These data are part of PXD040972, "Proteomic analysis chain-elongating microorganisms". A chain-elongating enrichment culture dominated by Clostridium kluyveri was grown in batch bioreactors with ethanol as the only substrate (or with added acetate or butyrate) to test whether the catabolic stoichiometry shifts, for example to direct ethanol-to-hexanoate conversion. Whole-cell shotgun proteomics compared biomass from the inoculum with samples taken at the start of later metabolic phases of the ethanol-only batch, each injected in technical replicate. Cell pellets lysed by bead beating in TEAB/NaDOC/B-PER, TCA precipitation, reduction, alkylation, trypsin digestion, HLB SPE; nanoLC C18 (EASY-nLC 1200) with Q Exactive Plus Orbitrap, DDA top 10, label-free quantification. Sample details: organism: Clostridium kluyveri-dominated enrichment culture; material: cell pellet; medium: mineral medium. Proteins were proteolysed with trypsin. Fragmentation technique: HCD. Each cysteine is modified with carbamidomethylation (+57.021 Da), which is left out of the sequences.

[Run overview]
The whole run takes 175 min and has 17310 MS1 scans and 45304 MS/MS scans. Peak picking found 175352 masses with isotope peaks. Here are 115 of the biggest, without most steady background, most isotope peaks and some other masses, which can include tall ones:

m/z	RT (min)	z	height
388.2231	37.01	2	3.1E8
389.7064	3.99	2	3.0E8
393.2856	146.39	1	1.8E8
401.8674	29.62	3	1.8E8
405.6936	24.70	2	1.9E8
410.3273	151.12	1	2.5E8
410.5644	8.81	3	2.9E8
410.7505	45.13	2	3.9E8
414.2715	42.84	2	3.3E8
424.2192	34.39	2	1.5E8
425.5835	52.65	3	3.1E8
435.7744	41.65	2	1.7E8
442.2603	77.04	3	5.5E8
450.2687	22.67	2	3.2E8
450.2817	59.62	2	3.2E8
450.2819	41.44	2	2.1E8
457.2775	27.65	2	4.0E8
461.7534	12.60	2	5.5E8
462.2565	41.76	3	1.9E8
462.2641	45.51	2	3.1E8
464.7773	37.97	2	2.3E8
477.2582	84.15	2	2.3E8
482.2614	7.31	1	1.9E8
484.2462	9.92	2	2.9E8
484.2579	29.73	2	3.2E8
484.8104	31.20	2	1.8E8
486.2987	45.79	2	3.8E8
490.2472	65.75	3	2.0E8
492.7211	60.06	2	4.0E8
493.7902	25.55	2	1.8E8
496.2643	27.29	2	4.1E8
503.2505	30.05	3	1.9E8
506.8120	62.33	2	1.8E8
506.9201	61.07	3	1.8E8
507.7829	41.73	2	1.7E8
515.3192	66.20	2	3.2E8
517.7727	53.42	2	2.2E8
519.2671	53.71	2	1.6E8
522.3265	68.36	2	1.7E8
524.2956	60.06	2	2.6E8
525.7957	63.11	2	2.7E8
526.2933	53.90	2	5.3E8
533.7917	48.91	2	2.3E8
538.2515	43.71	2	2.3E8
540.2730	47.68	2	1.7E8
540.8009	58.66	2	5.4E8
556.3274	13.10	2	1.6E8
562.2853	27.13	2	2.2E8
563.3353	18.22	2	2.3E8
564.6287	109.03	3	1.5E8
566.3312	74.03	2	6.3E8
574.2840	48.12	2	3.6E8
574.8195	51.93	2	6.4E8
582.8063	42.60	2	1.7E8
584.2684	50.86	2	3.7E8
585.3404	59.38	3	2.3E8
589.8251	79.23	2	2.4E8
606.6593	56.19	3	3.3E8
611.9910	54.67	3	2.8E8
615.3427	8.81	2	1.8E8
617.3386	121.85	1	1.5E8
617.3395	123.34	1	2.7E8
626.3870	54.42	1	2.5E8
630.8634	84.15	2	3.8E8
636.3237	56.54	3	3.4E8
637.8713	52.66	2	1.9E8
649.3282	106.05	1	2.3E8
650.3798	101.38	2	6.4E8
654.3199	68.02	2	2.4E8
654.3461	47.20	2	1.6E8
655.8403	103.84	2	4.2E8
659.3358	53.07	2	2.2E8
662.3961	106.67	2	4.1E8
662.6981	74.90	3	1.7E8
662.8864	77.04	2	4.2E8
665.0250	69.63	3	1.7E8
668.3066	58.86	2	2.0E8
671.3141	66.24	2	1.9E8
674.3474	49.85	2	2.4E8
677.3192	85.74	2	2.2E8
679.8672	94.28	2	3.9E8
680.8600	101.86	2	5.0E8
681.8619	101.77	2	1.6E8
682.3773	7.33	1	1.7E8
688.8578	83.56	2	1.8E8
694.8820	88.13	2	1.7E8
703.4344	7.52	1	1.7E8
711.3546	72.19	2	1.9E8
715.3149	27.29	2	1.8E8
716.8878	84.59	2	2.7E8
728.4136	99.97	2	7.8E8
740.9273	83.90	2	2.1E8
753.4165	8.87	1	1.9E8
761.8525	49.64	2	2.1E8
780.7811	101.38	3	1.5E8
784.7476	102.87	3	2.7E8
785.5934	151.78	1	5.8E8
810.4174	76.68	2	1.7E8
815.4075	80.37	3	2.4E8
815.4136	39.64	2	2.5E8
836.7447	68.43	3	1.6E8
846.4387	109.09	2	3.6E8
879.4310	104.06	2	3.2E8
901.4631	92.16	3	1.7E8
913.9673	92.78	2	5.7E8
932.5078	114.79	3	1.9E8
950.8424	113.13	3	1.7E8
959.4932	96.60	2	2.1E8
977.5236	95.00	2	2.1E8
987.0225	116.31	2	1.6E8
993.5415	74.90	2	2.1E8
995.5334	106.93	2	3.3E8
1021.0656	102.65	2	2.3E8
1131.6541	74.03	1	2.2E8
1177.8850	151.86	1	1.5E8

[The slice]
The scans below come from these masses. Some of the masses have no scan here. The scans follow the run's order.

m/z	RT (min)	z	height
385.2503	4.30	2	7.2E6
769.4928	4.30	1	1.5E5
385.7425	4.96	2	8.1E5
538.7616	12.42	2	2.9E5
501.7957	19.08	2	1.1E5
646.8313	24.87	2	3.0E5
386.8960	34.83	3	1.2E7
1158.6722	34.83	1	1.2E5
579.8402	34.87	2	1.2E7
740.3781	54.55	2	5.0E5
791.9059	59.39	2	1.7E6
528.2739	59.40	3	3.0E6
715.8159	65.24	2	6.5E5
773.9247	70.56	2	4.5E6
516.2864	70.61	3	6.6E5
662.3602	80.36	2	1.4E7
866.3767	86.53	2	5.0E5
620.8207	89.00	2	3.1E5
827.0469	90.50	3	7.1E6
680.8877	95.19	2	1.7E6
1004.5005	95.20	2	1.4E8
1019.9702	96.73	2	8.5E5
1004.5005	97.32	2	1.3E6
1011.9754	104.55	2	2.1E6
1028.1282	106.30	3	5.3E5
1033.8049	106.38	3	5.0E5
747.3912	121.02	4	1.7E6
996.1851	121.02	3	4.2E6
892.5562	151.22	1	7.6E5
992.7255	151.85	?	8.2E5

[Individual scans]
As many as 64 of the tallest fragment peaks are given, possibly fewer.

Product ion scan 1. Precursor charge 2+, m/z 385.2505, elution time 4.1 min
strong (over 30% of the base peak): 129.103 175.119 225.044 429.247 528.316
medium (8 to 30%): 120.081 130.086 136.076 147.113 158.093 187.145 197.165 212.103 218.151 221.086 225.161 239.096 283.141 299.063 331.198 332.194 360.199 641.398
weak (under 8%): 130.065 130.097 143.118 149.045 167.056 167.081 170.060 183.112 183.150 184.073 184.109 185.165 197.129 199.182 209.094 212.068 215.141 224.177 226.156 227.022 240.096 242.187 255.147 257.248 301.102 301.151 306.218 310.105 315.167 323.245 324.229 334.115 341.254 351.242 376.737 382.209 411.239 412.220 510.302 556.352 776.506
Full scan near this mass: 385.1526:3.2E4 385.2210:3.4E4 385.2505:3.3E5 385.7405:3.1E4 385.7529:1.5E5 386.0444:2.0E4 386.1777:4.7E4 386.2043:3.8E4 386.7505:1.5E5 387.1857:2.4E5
ID: KLVPNAK
Certainty: 0.99
Annotation:
| m/z | ion |
|---|---|
| 147.113 | y1 |
| 218.151 | y2 |
| 332.194 | y3 |
| 429.247 | y4 |
| 528.316 | y5 |
| 641.398 | y6 |
| 242.187 | b2 |
| 341.254 | b3 |
| 129.103 | y1-H2O |
| 130.086 | y1-NH3 |
| 315.167 | y3-NH3 |
| 411.239 | y4-H2O |
| 412.220 | y4-NH3 |
| 224.177 | b2-H2O |
| 225.161 | b2-NH3 |
| 323.245 | b3-H2O |
| 324.229 | b3-NH3 |
| 376.737 | p-NH3^2+ |
| 283.141 | int(PNA) |
| 382.209 | int(VPNA) |

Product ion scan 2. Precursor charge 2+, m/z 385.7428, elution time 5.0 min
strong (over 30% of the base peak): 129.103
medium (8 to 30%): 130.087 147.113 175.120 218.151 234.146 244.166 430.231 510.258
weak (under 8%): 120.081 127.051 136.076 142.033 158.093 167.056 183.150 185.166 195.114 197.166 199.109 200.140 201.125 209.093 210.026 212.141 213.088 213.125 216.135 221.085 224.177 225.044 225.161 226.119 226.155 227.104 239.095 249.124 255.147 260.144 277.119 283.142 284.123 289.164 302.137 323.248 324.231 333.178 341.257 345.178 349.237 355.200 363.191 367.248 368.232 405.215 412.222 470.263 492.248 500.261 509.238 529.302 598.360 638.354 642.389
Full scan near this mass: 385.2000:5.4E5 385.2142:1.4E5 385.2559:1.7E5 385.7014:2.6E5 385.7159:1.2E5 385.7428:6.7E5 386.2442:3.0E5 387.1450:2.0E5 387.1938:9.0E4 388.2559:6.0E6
Compared with scan 1, the neutral mass is about 0.98 Da heavier. The peaks in common include scan 1's b3, y1 and y2. Moved by the same mass: that scan's y3 to 333.178, y4 to 430.231, y5 to 529.302, y6 to 642.389.
ID: KLVPN(+0.98)AK
Certainty: 0.99
Annotation:
| m/z | ion |
|---|---|
| 147.113 | y1 |
| 218.151 | y2 |
| 333.178 | y3 |
| 430.231 | y4 |
| 529.302 | y5 |
| 642.389 | y6 |
| 341.257 | b3 |
| 129.103 | y1-H2O |
| 130.087 | y1-NH3 |
| 200.140 | y2-H2O |
| 201.125 | y2-NH3 |
| 412.222 | y4-H2O |
| 224.177 | b2-H2O |
| 225.161 | b2-NH3 |
| 323.248 | b3-H2O |
| 324.231 | b3-NH3 |
| 284.123 | int(PN(+0.98)A) |

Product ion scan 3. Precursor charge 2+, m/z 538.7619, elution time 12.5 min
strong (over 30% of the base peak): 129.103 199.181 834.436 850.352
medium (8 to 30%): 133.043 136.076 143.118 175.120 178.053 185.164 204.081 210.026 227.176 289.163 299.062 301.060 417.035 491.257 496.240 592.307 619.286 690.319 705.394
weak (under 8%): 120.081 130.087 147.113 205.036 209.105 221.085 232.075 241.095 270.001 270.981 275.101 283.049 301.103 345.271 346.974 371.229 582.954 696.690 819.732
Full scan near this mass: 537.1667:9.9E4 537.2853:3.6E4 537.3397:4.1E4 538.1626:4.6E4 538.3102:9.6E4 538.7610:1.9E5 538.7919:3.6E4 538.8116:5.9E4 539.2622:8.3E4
ID: LICASNENR
Certainty: 0.90
Annotation:
| m/z | ion |
|---|---|
| 175.120 | y1 |
| 289.163 | y2 |
| 619.286 | y5 |
| 690.319 | y6 |
| 850.352 | y7 |
| 227.176 | b2 |
| 199.181 | a2 |
| 133.043 | immonium C(cam) |

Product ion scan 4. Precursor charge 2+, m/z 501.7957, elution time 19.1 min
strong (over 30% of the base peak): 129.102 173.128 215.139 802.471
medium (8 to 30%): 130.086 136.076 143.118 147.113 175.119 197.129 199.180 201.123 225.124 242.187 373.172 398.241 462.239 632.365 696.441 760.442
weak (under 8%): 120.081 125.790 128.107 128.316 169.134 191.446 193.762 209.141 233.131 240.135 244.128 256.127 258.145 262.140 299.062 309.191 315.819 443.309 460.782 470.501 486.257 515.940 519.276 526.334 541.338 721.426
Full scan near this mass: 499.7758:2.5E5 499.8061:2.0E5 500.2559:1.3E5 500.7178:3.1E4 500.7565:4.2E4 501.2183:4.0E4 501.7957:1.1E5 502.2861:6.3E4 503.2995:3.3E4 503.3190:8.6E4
ID: TVGILKEDK
Certainty: 0.99
Annotation:
| m/z | ion |
|---|---|
| 147.113 | y1 |
| 262.140 | y2 |
| 519.276 | y4 |
| 632.365 | y5 |
| 802.471 | y7 |
| 201.123 | b2 |
| 258.145 | b3 |
| 129.102 | y1-H2O |
| 130.086 | y1-NH3 |
| 244.128 | y2-H2O |
| 373.172 | y3-H2O |
| 240.135 | b3-H2O |
| 173.128 | a2 |
| 486.257 | int(LKED) |

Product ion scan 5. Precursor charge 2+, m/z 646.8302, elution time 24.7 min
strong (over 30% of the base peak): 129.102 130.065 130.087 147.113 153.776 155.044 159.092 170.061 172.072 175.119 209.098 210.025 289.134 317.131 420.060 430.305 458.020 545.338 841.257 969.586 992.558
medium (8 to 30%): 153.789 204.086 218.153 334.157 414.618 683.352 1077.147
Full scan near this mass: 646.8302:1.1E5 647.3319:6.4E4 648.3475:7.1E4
ID: not identified

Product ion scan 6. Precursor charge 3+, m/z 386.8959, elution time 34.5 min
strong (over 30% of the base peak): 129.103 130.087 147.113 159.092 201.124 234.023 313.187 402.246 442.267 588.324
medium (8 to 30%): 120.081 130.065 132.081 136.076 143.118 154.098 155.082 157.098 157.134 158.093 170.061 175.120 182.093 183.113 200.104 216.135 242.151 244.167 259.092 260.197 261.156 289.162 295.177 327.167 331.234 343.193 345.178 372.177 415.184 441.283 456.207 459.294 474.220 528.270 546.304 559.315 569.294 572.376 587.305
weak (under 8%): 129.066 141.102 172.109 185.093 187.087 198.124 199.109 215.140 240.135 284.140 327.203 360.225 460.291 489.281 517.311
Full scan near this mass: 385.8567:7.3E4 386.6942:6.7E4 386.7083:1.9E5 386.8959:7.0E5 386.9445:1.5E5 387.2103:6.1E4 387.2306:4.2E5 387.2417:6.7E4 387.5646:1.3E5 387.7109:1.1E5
ID: SKEEIIQAIK
Certainty: 0.99
Annotation:
| m/z | ion |
|---|---|
| 147.113 | y1 |
| 260.197 | y2 |
| 331.234 | y3 |
| 459.294 | y4 |
| 572.376 | y5 |
| 216.135 | b2 |
| 345.178 | b3 |
| 474.220 | b4 |
| 587.305 | b5 |
| 129.103 | y1-H2O |
| 130.087 | y1-NH3 |
| 441.283 | y4-H2O |
| 442.267 | y4-NH3 |
| 198.124 | b2-H2O |
| 199.109 | b2-NH3 |
| 327.167 | b3-H2O |
| 456.207 | b4-H2O |
| 569.294 | b5-H2O |
| 313.187 | int(IQA) |
| 372.177 | int(EEI) |

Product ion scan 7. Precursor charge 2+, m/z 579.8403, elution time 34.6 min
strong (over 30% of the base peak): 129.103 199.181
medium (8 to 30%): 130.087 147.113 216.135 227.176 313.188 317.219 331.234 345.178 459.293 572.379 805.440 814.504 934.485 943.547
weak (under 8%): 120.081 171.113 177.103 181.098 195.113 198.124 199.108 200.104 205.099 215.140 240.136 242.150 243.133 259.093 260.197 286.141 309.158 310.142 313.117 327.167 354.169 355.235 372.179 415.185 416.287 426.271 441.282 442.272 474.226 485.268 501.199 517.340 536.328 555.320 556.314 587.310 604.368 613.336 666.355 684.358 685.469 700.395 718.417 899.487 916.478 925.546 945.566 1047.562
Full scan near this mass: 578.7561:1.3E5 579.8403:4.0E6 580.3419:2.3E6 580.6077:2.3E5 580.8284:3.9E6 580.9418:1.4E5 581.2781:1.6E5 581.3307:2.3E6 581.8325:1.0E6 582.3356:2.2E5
Same neutral mass as scan 6, at another charge and at about the same time. The peaks in common include scan 6's b3, b4, b5, y1, y2, y3, y4 and y5.
ID: SKEEIIQAIK
Certainty: 0.99
Annotation:
| m/z | ion |
|---|---|
| 147.113 | y1 |
| 260.197 | y2 |
| 331.234 | y3 |
| 459.293 | y4 |
| 572.379 | y5 |
| 685.469 | y6 |
| 814.504 | y7 |
| 943.547 | y8 |
| 536.328 | y9^2+ |
| 216.135 | b2 |
| 345.178 | b3 |
| 474.226 | b4 |
| 587.310 | b5 |
| 700.395 | b6 |
| 899.487 | b8 |
| 129.103 | y1-H2O |
| 130.087 | y1-NH3 |
| 441.282 | y4-H2O |
| 442.272 | y4-NH3 |
| 925.546 | y8-H2O |
| 198.124 | b2-H2O |
| 199.108 | b2-NH3 |
| 327.167 | b3-H2O |
| 313.188 | int(IQA) |
| 354.169 | int(EEI-H2O) |
| 355.235 | int(IIQ) |
| 372.179 | int(EEI) |
| 426.271 | int(IIQA) |

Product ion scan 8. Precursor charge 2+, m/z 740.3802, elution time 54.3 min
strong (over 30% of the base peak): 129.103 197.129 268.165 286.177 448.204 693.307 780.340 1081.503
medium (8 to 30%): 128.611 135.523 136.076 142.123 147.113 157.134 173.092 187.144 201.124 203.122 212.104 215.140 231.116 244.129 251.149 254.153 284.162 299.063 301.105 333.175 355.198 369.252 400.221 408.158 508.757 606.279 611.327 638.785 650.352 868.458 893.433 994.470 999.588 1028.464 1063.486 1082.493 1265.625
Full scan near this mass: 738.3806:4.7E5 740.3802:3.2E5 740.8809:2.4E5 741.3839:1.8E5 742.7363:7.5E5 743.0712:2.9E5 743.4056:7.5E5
ID: LTALSTLSSGTN(+0.98)GEK
Certainty: 0.98
Annotation:
| m/z | ion |
|---|---|
| 147.113 | y1 |
| 333.175 | y3 |
| 448.204 | y4 |
| 606.279 | y6 |
| 693.307 | y7 |
| 780.340 | y8 |
| 994.470 | y10 |
| 1081.503 | y11 |
| 1265.625 | y13 |
| 215.140 | b2 |
| 286.177 | b3 |
| 129.103 | y1-H2O |
| 1063.486 | y11-H2O |
| 197.129 | b2-H2O |
| 268.165 | b3-H2O |
| 187.144 | a2 |
| 173.092 | int(TA) |
| 201.124 | int(LS) |

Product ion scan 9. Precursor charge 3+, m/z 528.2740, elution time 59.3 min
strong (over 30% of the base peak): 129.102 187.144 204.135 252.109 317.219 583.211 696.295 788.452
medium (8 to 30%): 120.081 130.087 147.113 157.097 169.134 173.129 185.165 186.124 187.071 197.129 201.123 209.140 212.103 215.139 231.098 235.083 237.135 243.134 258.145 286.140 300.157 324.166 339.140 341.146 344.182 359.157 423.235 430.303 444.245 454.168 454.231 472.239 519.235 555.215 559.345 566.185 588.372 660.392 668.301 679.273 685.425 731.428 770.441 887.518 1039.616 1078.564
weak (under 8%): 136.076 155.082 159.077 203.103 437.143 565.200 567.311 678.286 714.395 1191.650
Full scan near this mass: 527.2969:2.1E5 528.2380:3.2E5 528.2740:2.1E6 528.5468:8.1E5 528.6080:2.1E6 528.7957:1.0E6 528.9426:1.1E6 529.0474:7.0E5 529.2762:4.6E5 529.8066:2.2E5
ID: NHSDEIVGATEIIGK
Certainty: 0.99
Annotation:
| m/z | ion |
|---|---|
| 147.113 | y1 |
| 204.135 | y2 |
| 317.219 | y3 |
| 430.303 | y4 |
| 559.345 | y5 |
| 660.392 | y6 |
| 731.428 | y7 |
| 788.452 | y8 |
| 887.518 | y9 |
| 252.109 | b2 |
| 339.140 | b3 |
| 454.168 | b4 |
| 583.211 | b5 |
| 696.295 | b6 |
| 129.102 | y1-H2O |
| 130.087 | y1-NH3 |
| 186.124 | y2-H2O |
| 770.441 | y8-H2O |
| 235.083 | b2-NH3 |
| 437.143 | b4-NH3 |
| 565.200 | b5-H2O |
| 566.185 | b5-NH3 |
| 678.286 | b6-H2O |
| 679.273 | b6-NH3 |
| 555.215 | a5 |
| 668.301 | a6 |
| 157.097 | int(VG) |
| 203.103 | int(TE-CO) |
| 215.139 | int(EI-CO) |
| 231.098 | int(TE) |
| 243.134 | int(EI) |
| 344.182 | int(TEI) |
| 359.157 | int(GATE) |

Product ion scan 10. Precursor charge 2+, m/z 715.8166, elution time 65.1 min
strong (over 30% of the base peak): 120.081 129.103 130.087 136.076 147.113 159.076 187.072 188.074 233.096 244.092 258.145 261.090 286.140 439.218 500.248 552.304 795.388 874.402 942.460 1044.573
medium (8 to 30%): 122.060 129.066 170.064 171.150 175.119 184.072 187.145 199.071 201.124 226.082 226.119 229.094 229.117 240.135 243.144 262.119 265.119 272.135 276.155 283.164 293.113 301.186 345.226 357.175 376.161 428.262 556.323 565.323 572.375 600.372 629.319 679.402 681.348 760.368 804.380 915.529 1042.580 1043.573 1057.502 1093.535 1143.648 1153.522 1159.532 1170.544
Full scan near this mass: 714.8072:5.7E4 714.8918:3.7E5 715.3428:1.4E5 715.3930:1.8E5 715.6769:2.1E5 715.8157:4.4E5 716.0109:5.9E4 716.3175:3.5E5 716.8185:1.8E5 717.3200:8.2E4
ID: MENNFNELYEK
Certainty: 0.99
Annotation:
| m/z | ion |
|---|---|
| 147.113 | y1 |
| 276.155 | y2 |
| 439.218 | y3 |
| 552.304 | y4 |
| 681.348 | y5 |
| 795.388 | y6 |
| 942.460 | y7 |
| 1170.544 | y9 |
| 261.090 | b2 |
| 129.103 | y1-H2O |
| 130.087 | y1-NH3 |
| 258.145 | y2-H2O |
| 1153.522 | y9-NH3 |
| 233.096 | a2 |
| 357.175 | int(NEL) |
| 376.161 | int(NNF) |
| 120.081 | immonium F |
| 136.076 | immonium Y |

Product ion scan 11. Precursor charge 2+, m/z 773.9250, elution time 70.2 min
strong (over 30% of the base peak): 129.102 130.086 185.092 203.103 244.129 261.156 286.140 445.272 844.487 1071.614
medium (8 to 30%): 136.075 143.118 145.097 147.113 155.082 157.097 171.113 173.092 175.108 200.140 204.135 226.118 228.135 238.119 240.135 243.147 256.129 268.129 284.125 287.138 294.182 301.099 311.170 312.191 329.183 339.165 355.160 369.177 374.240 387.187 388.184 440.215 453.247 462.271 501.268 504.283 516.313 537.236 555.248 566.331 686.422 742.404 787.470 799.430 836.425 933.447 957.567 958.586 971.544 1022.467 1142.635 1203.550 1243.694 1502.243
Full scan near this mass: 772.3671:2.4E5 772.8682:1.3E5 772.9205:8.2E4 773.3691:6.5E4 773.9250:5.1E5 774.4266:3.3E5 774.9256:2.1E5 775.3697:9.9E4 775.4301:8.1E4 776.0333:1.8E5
ID: TTTTANIGTGLAALNK
Certainty: 0.99
Annotation:
| m/z | ion |
|---|---|
| 147.113 | y1 |
| 261.156 | y2 |
| 374.240 | y3 |
| 445.272 | y4 |
| 516.313 | y5 |
| 686.422 | y7 |
| 787.470 | y8 |
| 844.487 | y9 |
| 957.567 | y10 |
| 1071.614 | y11 |
| 1142.635 | y12 |
| 1243.694 | y13 |
| 203.103 | b2 |
| 129.102 | y1-H2O |
| 130.086 | y1-NH3 |
| 243.147 | y2-H2O |
| 244.129 | y2-NH3 |
| 185.092 | b2-H2O |
| 286.140 | b3-H2O |
| 387.187 | b4-H2O |
| 175.108 | a2 |
| 143.118 | int(IG-CO) |
| 145.097 | int(TA-CO) |
| 155.082 | int(TA-H2O) |
| 171.113 | int(IG) |
| 173.092 | int(TA) |
| 200.140 | int(NI-CO) |
| 228.135 | int(NI) |
| 329.183 | int(IGTG) |
| 388.184 | int(TTAN) |

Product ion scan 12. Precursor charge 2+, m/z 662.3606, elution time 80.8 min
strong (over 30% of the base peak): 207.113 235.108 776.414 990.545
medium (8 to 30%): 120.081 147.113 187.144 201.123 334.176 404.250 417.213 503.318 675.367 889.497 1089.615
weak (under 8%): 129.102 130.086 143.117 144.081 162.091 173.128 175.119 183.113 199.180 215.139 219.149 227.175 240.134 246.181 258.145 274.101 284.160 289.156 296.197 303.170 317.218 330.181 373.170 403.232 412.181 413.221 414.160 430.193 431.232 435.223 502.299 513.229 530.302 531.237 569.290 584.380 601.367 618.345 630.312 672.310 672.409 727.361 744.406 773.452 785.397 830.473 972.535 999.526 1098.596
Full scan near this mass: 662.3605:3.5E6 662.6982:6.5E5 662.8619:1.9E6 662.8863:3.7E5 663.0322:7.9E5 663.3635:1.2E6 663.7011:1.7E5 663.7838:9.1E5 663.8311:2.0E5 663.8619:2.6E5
ID: SFVTLTGDVSAVK
Certainty: 0.99
Annotation:
| m/z | ion |
|---|---|
| 147.113 | y1 |
| 246.181 | y2 |
| 317.218 | y3 |
| 404.250 | y4 |
| 503.318 | y5 |
| 618.345 | y6 |
| 675.367 | y7 |
| 776.414 | y8 |
| 889.497 | y9 |
| 990.545 | y10 |
| 1089.615 | y11 |
| 235.108 | b2 |
| 334.176 | b3 |
| 435.223 | b4 |
| 129.102 | y1-H2O |
| 130.086 | y1-NH3 |
| 972.535 | y10-H2O |
| 417.213 | b4-H2O |
| 530.302 | b5-H2O |
| 207.113 | a2 |
| 173.128 | int(VT-CO) |
| 183.113 | int(VT-H2O) |
| 187.144 | int(TL-CO) |
| 201.123 | int(VT) |
| 215.139 | int(TL) |
| 240.134 | int(VSA-H2O) |
| 258.145 | int(VSA) |
| 274.101 | int(TGD) |
| 373.170 | int(TGDV) |
| 120.081 | immonium F |
Probably co-isolated: KGLATLCIGGGQGTAVVVER, charge 3, m/z 662.70; its peaks: y1 175.119, y3 403.232, y4 502.299, b6 584.380, y5 601.367, b7 744.406, y7 773.452, y8 830.473

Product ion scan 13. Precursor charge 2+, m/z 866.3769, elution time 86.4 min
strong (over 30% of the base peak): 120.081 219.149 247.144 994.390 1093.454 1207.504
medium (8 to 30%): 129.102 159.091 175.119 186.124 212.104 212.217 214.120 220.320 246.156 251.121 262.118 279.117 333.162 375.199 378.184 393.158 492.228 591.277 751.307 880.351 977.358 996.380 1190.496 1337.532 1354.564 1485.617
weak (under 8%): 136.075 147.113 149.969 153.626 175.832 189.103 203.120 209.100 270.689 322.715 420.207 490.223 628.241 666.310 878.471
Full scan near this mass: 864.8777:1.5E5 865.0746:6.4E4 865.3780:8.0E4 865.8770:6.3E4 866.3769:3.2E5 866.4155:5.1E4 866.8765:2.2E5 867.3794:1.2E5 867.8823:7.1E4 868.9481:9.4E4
ID: FVMFNVNECTDEAR
Certainty: 0.99
Annotation:
| m/z | ion |
|---|---|
| 175.119 | y1 |
| 246.156 | y2 |
| 375.199 | y3 |
| 490.223 | y4 |
| 591.277 | y5 |
| 751.307 | y6 |
| 880.351 | y7 |
| 994.390 | y8 |
| 1093.454 | y9 |
| 1207.504 | y10 |
| 1354.564 | y11 |
| 1485.617 | y12 |
| 247.144 | b2 |
| 378.184 | b3 |
| 977.358 | y8-NH3 |
| 1190.496 | y10-NH3 |
| 1337.532 | y11-NH3 |
| 219.149 | a2 |
| 186.124 | int(NV-CO) |
| 214.120 | int(NV) |
| 251.121 | int(MF-CO) |
| 262.118 | int(FN) |
| 279.117 | int(MF) |
| 393.158 | int(MFN) |
| 492.228 | int(VMFN) |
| 120.081 | immonium F |

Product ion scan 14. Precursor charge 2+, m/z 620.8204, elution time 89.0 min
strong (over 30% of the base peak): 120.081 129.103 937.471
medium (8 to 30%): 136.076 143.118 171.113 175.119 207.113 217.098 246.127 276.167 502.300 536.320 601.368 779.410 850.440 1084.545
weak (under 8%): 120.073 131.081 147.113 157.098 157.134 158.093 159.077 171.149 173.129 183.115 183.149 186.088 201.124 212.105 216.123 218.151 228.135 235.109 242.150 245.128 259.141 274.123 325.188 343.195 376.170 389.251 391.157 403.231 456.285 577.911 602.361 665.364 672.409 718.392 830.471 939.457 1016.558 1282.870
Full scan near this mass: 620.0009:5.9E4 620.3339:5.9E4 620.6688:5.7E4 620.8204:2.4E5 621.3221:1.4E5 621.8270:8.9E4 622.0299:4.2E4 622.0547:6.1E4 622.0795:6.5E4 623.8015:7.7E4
ID: GVFSANEFLTR
Certainty: 0.99
Annotation:
| m/z | ion |
|---|---|
| 175.119 | y1 |
| 276.167 | y2 |
| 389.251 | y3 |
| 536.320 | y4 |
| 665.364 | y5 |
| 779.410 | y6 |
| 850.440 | y7 |
| 937.471 | y8 |
| 1084.545 | y9 |
| 157.098 | b2 |
| 158.093 | y1-NH3 |
| 259.141 | y2-NH3 |
| 129.103 | a2 |
| 131.081 | int(SA-CO) |
| 159.077 | int(SA) |
| 186.088 | int(AN) |
| 207.113 | int(FS-CO) |
| 217.098 | int(FS-H2O) |
| 235.109 | int(FS) |
| 120.081 | immonium F |

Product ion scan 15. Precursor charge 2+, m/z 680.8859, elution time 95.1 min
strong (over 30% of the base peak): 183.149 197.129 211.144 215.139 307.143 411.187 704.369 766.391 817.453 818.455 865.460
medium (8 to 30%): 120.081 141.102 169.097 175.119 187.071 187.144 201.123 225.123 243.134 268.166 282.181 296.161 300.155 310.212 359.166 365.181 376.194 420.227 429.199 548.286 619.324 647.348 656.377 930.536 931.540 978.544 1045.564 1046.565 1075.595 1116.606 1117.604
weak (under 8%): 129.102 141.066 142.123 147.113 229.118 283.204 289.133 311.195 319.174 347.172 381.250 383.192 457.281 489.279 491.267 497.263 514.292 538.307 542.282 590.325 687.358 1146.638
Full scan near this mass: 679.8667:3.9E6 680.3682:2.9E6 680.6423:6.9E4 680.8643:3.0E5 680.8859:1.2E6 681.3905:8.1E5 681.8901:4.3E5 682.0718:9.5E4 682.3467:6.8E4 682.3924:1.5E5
ID: ITAPLVFAGAICK
Certainty: 0.99
Annotation:
| m/z | ion |
|---|---|
| 147.113 | y1 |
| 307.143 | y2 |
| 420.227 | y3 |
| 491.267 | y4 |
| 548.286 | y5 |
| 619.324 | y6 |
| 766.391 | y7 |
| 865.460 | y8 |
| 978.544 | y9 |
| 1075.595 | y10 |
| 538.307 | y10^2+ |
| 1146.638 | y11 |
| 215.139 | b2 |
| 129.102 | y1-H2O |
| 289.133 | y2-H2O |
| 197.129 | b2-H2O |
| 268.166 | b3-H2O |
| 187.144 | a2 |
| 282.181 | int(APL) |
| 310.212 | int(PLV) |
| 347.172 | int(FAGA) |
| 381.250 | int(APLV) |
| 457.281 | int(PLVF) |
| 120.081 | immonium F |
Probably co-isolated: ELADLLGGTIGGSR, charge 2, m/z 679.87; its peaks: y1 175.119, b2 243.134, y3 319.174, y4 376.194, b4 429.199, y5 489.279, b5 542.282, y6 590.325, y7 647.348, y8 704.369, y9 817.453, y10 930.536, y11 1045.564, y12 1116.606

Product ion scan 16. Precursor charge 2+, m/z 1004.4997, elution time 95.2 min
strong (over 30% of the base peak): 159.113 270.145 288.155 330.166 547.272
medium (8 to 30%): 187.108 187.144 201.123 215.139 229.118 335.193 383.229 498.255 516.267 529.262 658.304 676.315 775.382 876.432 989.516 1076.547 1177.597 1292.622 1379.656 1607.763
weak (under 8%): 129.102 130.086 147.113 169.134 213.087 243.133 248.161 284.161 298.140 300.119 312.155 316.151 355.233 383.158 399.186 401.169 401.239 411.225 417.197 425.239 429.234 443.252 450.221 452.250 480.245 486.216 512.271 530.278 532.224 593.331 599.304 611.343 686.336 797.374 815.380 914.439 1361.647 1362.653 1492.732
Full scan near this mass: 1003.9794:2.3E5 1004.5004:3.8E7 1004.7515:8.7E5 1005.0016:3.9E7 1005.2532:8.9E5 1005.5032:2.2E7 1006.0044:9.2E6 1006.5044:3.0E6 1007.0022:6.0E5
ID: none found

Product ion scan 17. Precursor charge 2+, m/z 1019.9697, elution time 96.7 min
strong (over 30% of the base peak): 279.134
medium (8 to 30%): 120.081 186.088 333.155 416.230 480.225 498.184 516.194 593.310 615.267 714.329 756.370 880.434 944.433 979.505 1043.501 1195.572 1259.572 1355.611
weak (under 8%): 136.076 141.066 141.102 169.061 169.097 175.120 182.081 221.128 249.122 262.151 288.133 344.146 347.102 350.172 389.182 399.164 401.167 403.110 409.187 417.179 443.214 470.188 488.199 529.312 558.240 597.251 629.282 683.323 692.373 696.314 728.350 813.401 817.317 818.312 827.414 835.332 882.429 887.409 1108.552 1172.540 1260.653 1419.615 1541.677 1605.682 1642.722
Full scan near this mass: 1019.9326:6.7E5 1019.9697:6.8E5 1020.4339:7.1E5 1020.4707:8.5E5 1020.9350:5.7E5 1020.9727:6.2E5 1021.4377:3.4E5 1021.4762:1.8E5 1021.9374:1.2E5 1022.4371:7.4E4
ID: IGDDDIVVVGGTENM(+15.99)SAAPY
Certainty: 0.90
Annotation:
| m/z | ion |
|---|---|
| 182.081 | y1 |
| 279.134 | y2 |
| 350.172 | y3 |
| 401.167 | b4 |
| 516.194 | b5 |
| 629.282 | b6 |
| 728.350 | b7 |
| 827.414 | b8 |
| 498.184 | b5-H2O |
| 488.199 | a5 |
| 344.146 | int(DDI) |
| 403.110 | int(GDDD) |
| 443.214 | int(DDIV) |
| 136.076 | immonium Y |

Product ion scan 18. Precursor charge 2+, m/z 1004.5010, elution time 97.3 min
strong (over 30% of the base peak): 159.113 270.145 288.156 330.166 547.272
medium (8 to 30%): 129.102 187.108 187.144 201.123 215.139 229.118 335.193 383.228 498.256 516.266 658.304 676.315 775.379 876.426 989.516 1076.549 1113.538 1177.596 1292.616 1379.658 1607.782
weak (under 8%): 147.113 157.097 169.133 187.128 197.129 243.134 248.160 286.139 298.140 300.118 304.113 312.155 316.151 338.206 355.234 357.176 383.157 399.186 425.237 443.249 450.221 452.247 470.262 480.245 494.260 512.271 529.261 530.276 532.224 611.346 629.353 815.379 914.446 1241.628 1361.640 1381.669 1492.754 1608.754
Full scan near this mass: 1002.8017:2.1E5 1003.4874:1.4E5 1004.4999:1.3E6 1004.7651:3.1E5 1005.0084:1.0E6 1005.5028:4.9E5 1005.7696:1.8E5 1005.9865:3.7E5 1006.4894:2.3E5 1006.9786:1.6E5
ID: no peptide assigned

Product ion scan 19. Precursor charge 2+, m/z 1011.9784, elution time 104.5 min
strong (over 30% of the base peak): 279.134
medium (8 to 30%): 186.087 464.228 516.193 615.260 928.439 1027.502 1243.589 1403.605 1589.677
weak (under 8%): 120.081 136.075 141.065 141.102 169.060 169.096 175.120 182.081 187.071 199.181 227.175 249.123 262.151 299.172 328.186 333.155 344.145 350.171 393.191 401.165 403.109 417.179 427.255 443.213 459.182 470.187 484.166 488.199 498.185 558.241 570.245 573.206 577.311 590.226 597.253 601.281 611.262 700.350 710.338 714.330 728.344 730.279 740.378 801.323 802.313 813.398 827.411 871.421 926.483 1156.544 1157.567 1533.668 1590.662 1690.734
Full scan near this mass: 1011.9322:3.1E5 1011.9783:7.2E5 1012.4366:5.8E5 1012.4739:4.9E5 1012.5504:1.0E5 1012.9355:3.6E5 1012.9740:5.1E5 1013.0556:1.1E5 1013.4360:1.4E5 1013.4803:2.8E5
Against scan 17, the neutral mass is about 15.98 Da lighter. Shared peaks include scan 17's b4, b5, b7, b8, y1, y2 and y3.
ID: IGDDDIVVVGGTENMSAAPY
Certainty: 0.90
Annotation:
| m/z | ion |
|---|---|
| 182.081 | y1 |
| 279.134 | y2 |
| 350.171 | y3 |
| 401.165 | b4 |
| 516.193 | b5 |
| 728.344 | b7 |
| 827.411 | b8 |
| 926.483 | b9 |
| 498.185 | b5-H2O |
| 611.262 | b6-H2O |
| 710.338 | b7-H2O |
| 488.199 | a5 |
| 700.350 | a7 |
| 328.186 | int(DIV) |
| 344.145 | int(DDI) |
| 403.109 | int(GDDD) |
| 427.255 | int(DIVV) |
| 443.213 | int(DDIV) |
| 136.075 | immonium Y |

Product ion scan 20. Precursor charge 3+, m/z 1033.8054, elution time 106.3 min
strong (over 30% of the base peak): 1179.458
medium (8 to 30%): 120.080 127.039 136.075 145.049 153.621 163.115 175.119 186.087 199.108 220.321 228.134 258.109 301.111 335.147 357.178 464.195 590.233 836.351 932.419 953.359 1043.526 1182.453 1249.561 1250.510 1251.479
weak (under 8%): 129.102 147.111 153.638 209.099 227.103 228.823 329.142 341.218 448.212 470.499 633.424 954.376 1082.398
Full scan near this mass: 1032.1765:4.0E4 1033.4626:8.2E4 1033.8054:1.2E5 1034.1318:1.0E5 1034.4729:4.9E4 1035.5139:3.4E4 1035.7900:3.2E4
ID: M(+15.99)EGYGANLLNEGLIVQEAPEGSSEEECR as its M+2 isotope
Certainty: 0.80
Other contenders: something else 0.20
Annotation:
| m/z | ion |
|---|---|
| 175.119 | y1 |
| 335.147 | y2 |
| 464.195 | y3 |
| 953.359 | y8 |
| 1082.398 | y9 |
| 1179.458 | y10 |
| 590.233 | y10^2+ |
| 1250.510 | y11 |
| 186.087 | int(AN) |
| 199.108 | int(PE-CO) |
| 227.103 | int(PE) |
| 228.134 | int(NL) |
| 258.109 | int(QE) |
| 301.111 | int(NEG) |
| 341.218 | int(NLL) |
| 357.178 | int(LNE) |
| 136.075 | immonium Y |

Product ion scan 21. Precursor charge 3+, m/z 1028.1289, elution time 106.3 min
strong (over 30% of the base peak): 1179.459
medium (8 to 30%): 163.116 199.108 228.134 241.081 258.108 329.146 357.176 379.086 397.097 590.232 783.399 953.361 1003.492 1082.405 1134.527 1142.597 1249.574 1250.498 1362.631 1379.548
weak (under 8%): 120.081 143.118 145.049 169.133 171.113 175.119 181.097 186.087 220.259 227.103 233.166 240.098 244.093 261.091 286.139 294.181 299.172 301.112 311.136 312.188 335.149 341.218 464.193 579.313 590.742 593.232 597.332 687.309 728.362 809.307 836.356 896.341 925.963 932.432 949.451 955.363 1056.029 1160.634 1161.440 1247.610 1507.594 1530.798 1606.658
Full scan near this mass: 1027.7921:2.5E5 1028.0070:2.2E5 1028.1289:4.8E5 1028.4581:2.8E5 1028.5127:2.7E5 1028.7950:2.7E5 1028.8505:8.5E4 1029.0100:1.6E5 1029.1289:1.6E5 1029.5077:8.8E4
ID: MEGYGANLLNEGLIVQEAPEGSSEEECR as its M+1 isotope
Certainty: 0.98
Annotation:
| m/z | ion |
|---|---|
| 175.119 | y1 |
| 335.149 | y2 |
| 464.193 | y3 |
| 593.232 | y4 |
| 809.307 | y6 |
| 896.341 | y7 |
| 953.361 | y8 |
| 1082.405 | y9 |
| 1179.459 | y10 |
| 590.232 | y10^2+ |
| 1250.498 | y11 |
| 1379.548 | y12 |
| 1507.594 | y13 |
| 1606.658 | y14 |
| 261.091 | b2 |
| 836.356 | b8 |
| 949.451 | b9 |
| 1362.631 | b13 |
| 1161.440 | y10-H2O |
| 143.118 | int(GL-CO) |
| 171.113 | int(GL) |
| 186.087 | int(AN) |
| 199.108 | int(PE-CO) |
| 227.103 | int(PE) |
| 228.134 | int(NL) |
| 240.098 | int(QE-H2O) |
| 244.093 | int(NE) |
| 258.108 | int(QE) |
| 299.172 | int(ANL) |
| 301.112 | int(NEG) |
| 311.136 | int(QEA-H2O) |
| 329.146 | int(QEA) |
| 341.218 | int(NLL) |
| 357.176 | int(LNE) |

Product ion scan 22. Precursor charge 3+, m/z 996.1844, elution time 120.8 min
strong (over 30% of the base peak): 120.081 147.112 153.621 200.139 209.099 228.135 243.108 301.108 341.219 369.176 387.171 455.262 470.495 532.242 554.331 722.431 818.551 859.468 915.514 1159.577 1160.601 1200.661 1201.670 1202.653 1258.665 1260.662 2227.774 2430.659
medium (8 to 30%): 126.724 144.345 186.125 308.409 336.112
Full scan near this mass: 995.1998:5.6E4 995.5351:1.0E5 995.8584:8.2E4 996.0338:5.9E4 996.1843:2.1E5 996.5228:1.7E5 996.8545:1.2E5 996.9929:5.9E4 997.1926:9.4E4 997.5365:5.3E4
ID: VIQNVVEAAEFQVSNVVDEPTAASEVLK as its M+1 isotope
Certainty: 0.80
Other contenders: something else 0.20
Annotation:
| m/z | ion |
|---|---|
| 147.112 | y1 |
| 915.514 | y9 |
| 1159.577 | y11 |
| 1258.665 | y12 |
| 341.219 | b3 |
| 455.262 | b4 |
| 554.331 | b5 |
| 120.081 | immonium F |

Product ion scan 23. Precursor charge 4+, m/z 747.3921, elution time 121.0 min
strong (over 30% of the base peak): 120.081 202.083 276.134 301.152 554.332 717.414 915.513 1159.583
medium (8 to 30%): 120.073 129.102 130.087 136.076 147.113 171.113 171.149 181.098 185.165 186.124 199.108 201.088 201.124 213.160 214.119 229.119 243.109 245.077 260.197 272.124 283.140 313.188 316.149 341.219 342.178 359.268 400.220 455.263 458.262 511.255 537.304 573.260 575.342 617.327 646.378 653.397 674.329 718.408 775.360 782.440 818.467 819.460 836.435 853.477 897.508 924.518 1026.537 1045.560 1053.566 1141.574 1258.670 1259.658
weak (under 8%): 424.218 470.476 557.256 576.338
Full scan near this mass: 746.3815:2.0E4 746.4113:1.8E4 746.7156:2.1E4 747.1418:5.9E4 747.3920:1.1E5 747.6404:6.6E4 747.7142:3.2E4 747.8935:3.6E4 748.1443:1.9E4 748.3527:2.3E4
ID: VIQNVVEAAEFQVSNVVDEPTAASEVLK as its M+1 isotope
Certainty: 0.95
Annotation:
| m/z | ion |
|---|---|
| 147.113 | y1 |
| 260.197 | y2 |
| 359.268 | y3 |
| 575.342 | y5 |
| 646.378 | y6 |
| 717.414 | y7 |
| 818.467 | y8 |
| 915.513 | y9 |
| 458.262 | y9^2+ |
| 1159.583 | y11 |
| 1258.670 | y12 |
| 213.160 | b2 |
| 341.219 | b3 |
| 455.263 | b4 |
| 554.332 | b5 |
| 653.397 | b6 |
| 782.440 | b7 |
| 853.477 | b8 |
| 924.518 | b9 |
| 1053.566 | b10 |
| 129.102 | y1-H2O |
| 130.087 | y1-NH3 |
| 897.508 | y9-H2O |
| 1026.537 | y10-H2O |
| 1141.574 | y11-H2O |
| 537.304 | b5-NH3 |
| 185.165 | a2 |
| 171.113 | int(PT-CO) |
| 181.098 | int(PT-H2O) |
| 186.124 | int(NV-CO) |
| 199.108 | int(PT) |
| 201.088 | int(EA) |
| 201.124 | int(VE-CO) |
| 202.083 | int(SN) |
| 214.119 | int(NV) |
| 229.119 | int(VE) |
| 243.109 | int(QN) |
| 245.077 | int(DE) |
| 272.124 | int(EAA) |
| 276.134 | int(FQ) |
| 283.140 | int(VSN-H2O) |
| 301.152 | int(VSN) |
| 313.188 | int(NVV) |
| 316.149 | int(SEV) |
| 342.178 | int(QNV) |
| 400.220 | int(VSNV) |
| 557.256 | int(PTAASE) |
| 120.081 | immonium F |

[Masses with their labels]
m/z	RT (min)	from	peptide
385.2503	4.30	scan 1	KLVPNAK
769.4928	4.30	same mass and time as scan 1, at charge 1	KLVPNAK
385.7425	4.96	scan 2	KLVPN(+0.98)AK
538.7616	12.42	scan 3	LICASNENR
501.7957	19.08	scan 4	TVGILKEDK
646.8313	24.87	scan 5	unassigned
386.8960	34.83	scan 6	SKEEIIQAIK
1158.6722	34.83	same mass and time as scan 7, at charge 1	SKEEIIQAIK
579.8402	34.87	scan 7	SKEEIIQAIK
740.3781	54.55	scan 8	LTALSTLSSGTN(+0.98)GEK
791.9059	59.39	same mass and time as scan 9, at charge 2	NHSDEIVGATEIIGK
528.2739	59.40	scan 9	NHSDEIVGATEIIGK
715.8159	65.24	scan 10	MENNFNELYEK
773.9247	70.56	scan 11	TTTTANIGTGLAALNK
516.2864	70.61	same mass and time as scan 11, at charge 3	TTTTANIGTGLAALNK
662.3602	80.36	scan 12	SFVTLTGDVSAVK
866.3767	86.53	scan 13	FVMFNVNECTDEAR
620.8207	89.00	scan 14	GVFSANEFLTR
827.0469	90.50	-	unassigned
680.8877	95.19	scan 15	ITAPLVFAGAICK
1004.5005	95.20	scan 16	unassigned
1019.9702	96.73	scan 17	IGDDDIVVVGGTENM(+15.99)SAAPY
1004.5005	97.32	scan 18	unassigned
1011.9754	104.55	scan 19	IGDDDIVVVGGTENMSAAPY
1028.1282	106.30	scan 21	MEGYGANLLNEGLIVQEAPEGSSEEECR as its M+1 isotope
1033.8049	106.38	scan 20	M(+15.99)EGYGANLLNEGLIVQEAPEGSSEEECR as its M+2 isotope (uncertain)
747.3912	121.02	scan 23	VIQNVVEAAEFQVSNVVDEPTAASEVLK as its M+1 isotope
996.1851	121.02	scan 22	VIQNVVEAAEFQVSNVVDEPTAASEVLK as its M+1 isotope (uncertain)
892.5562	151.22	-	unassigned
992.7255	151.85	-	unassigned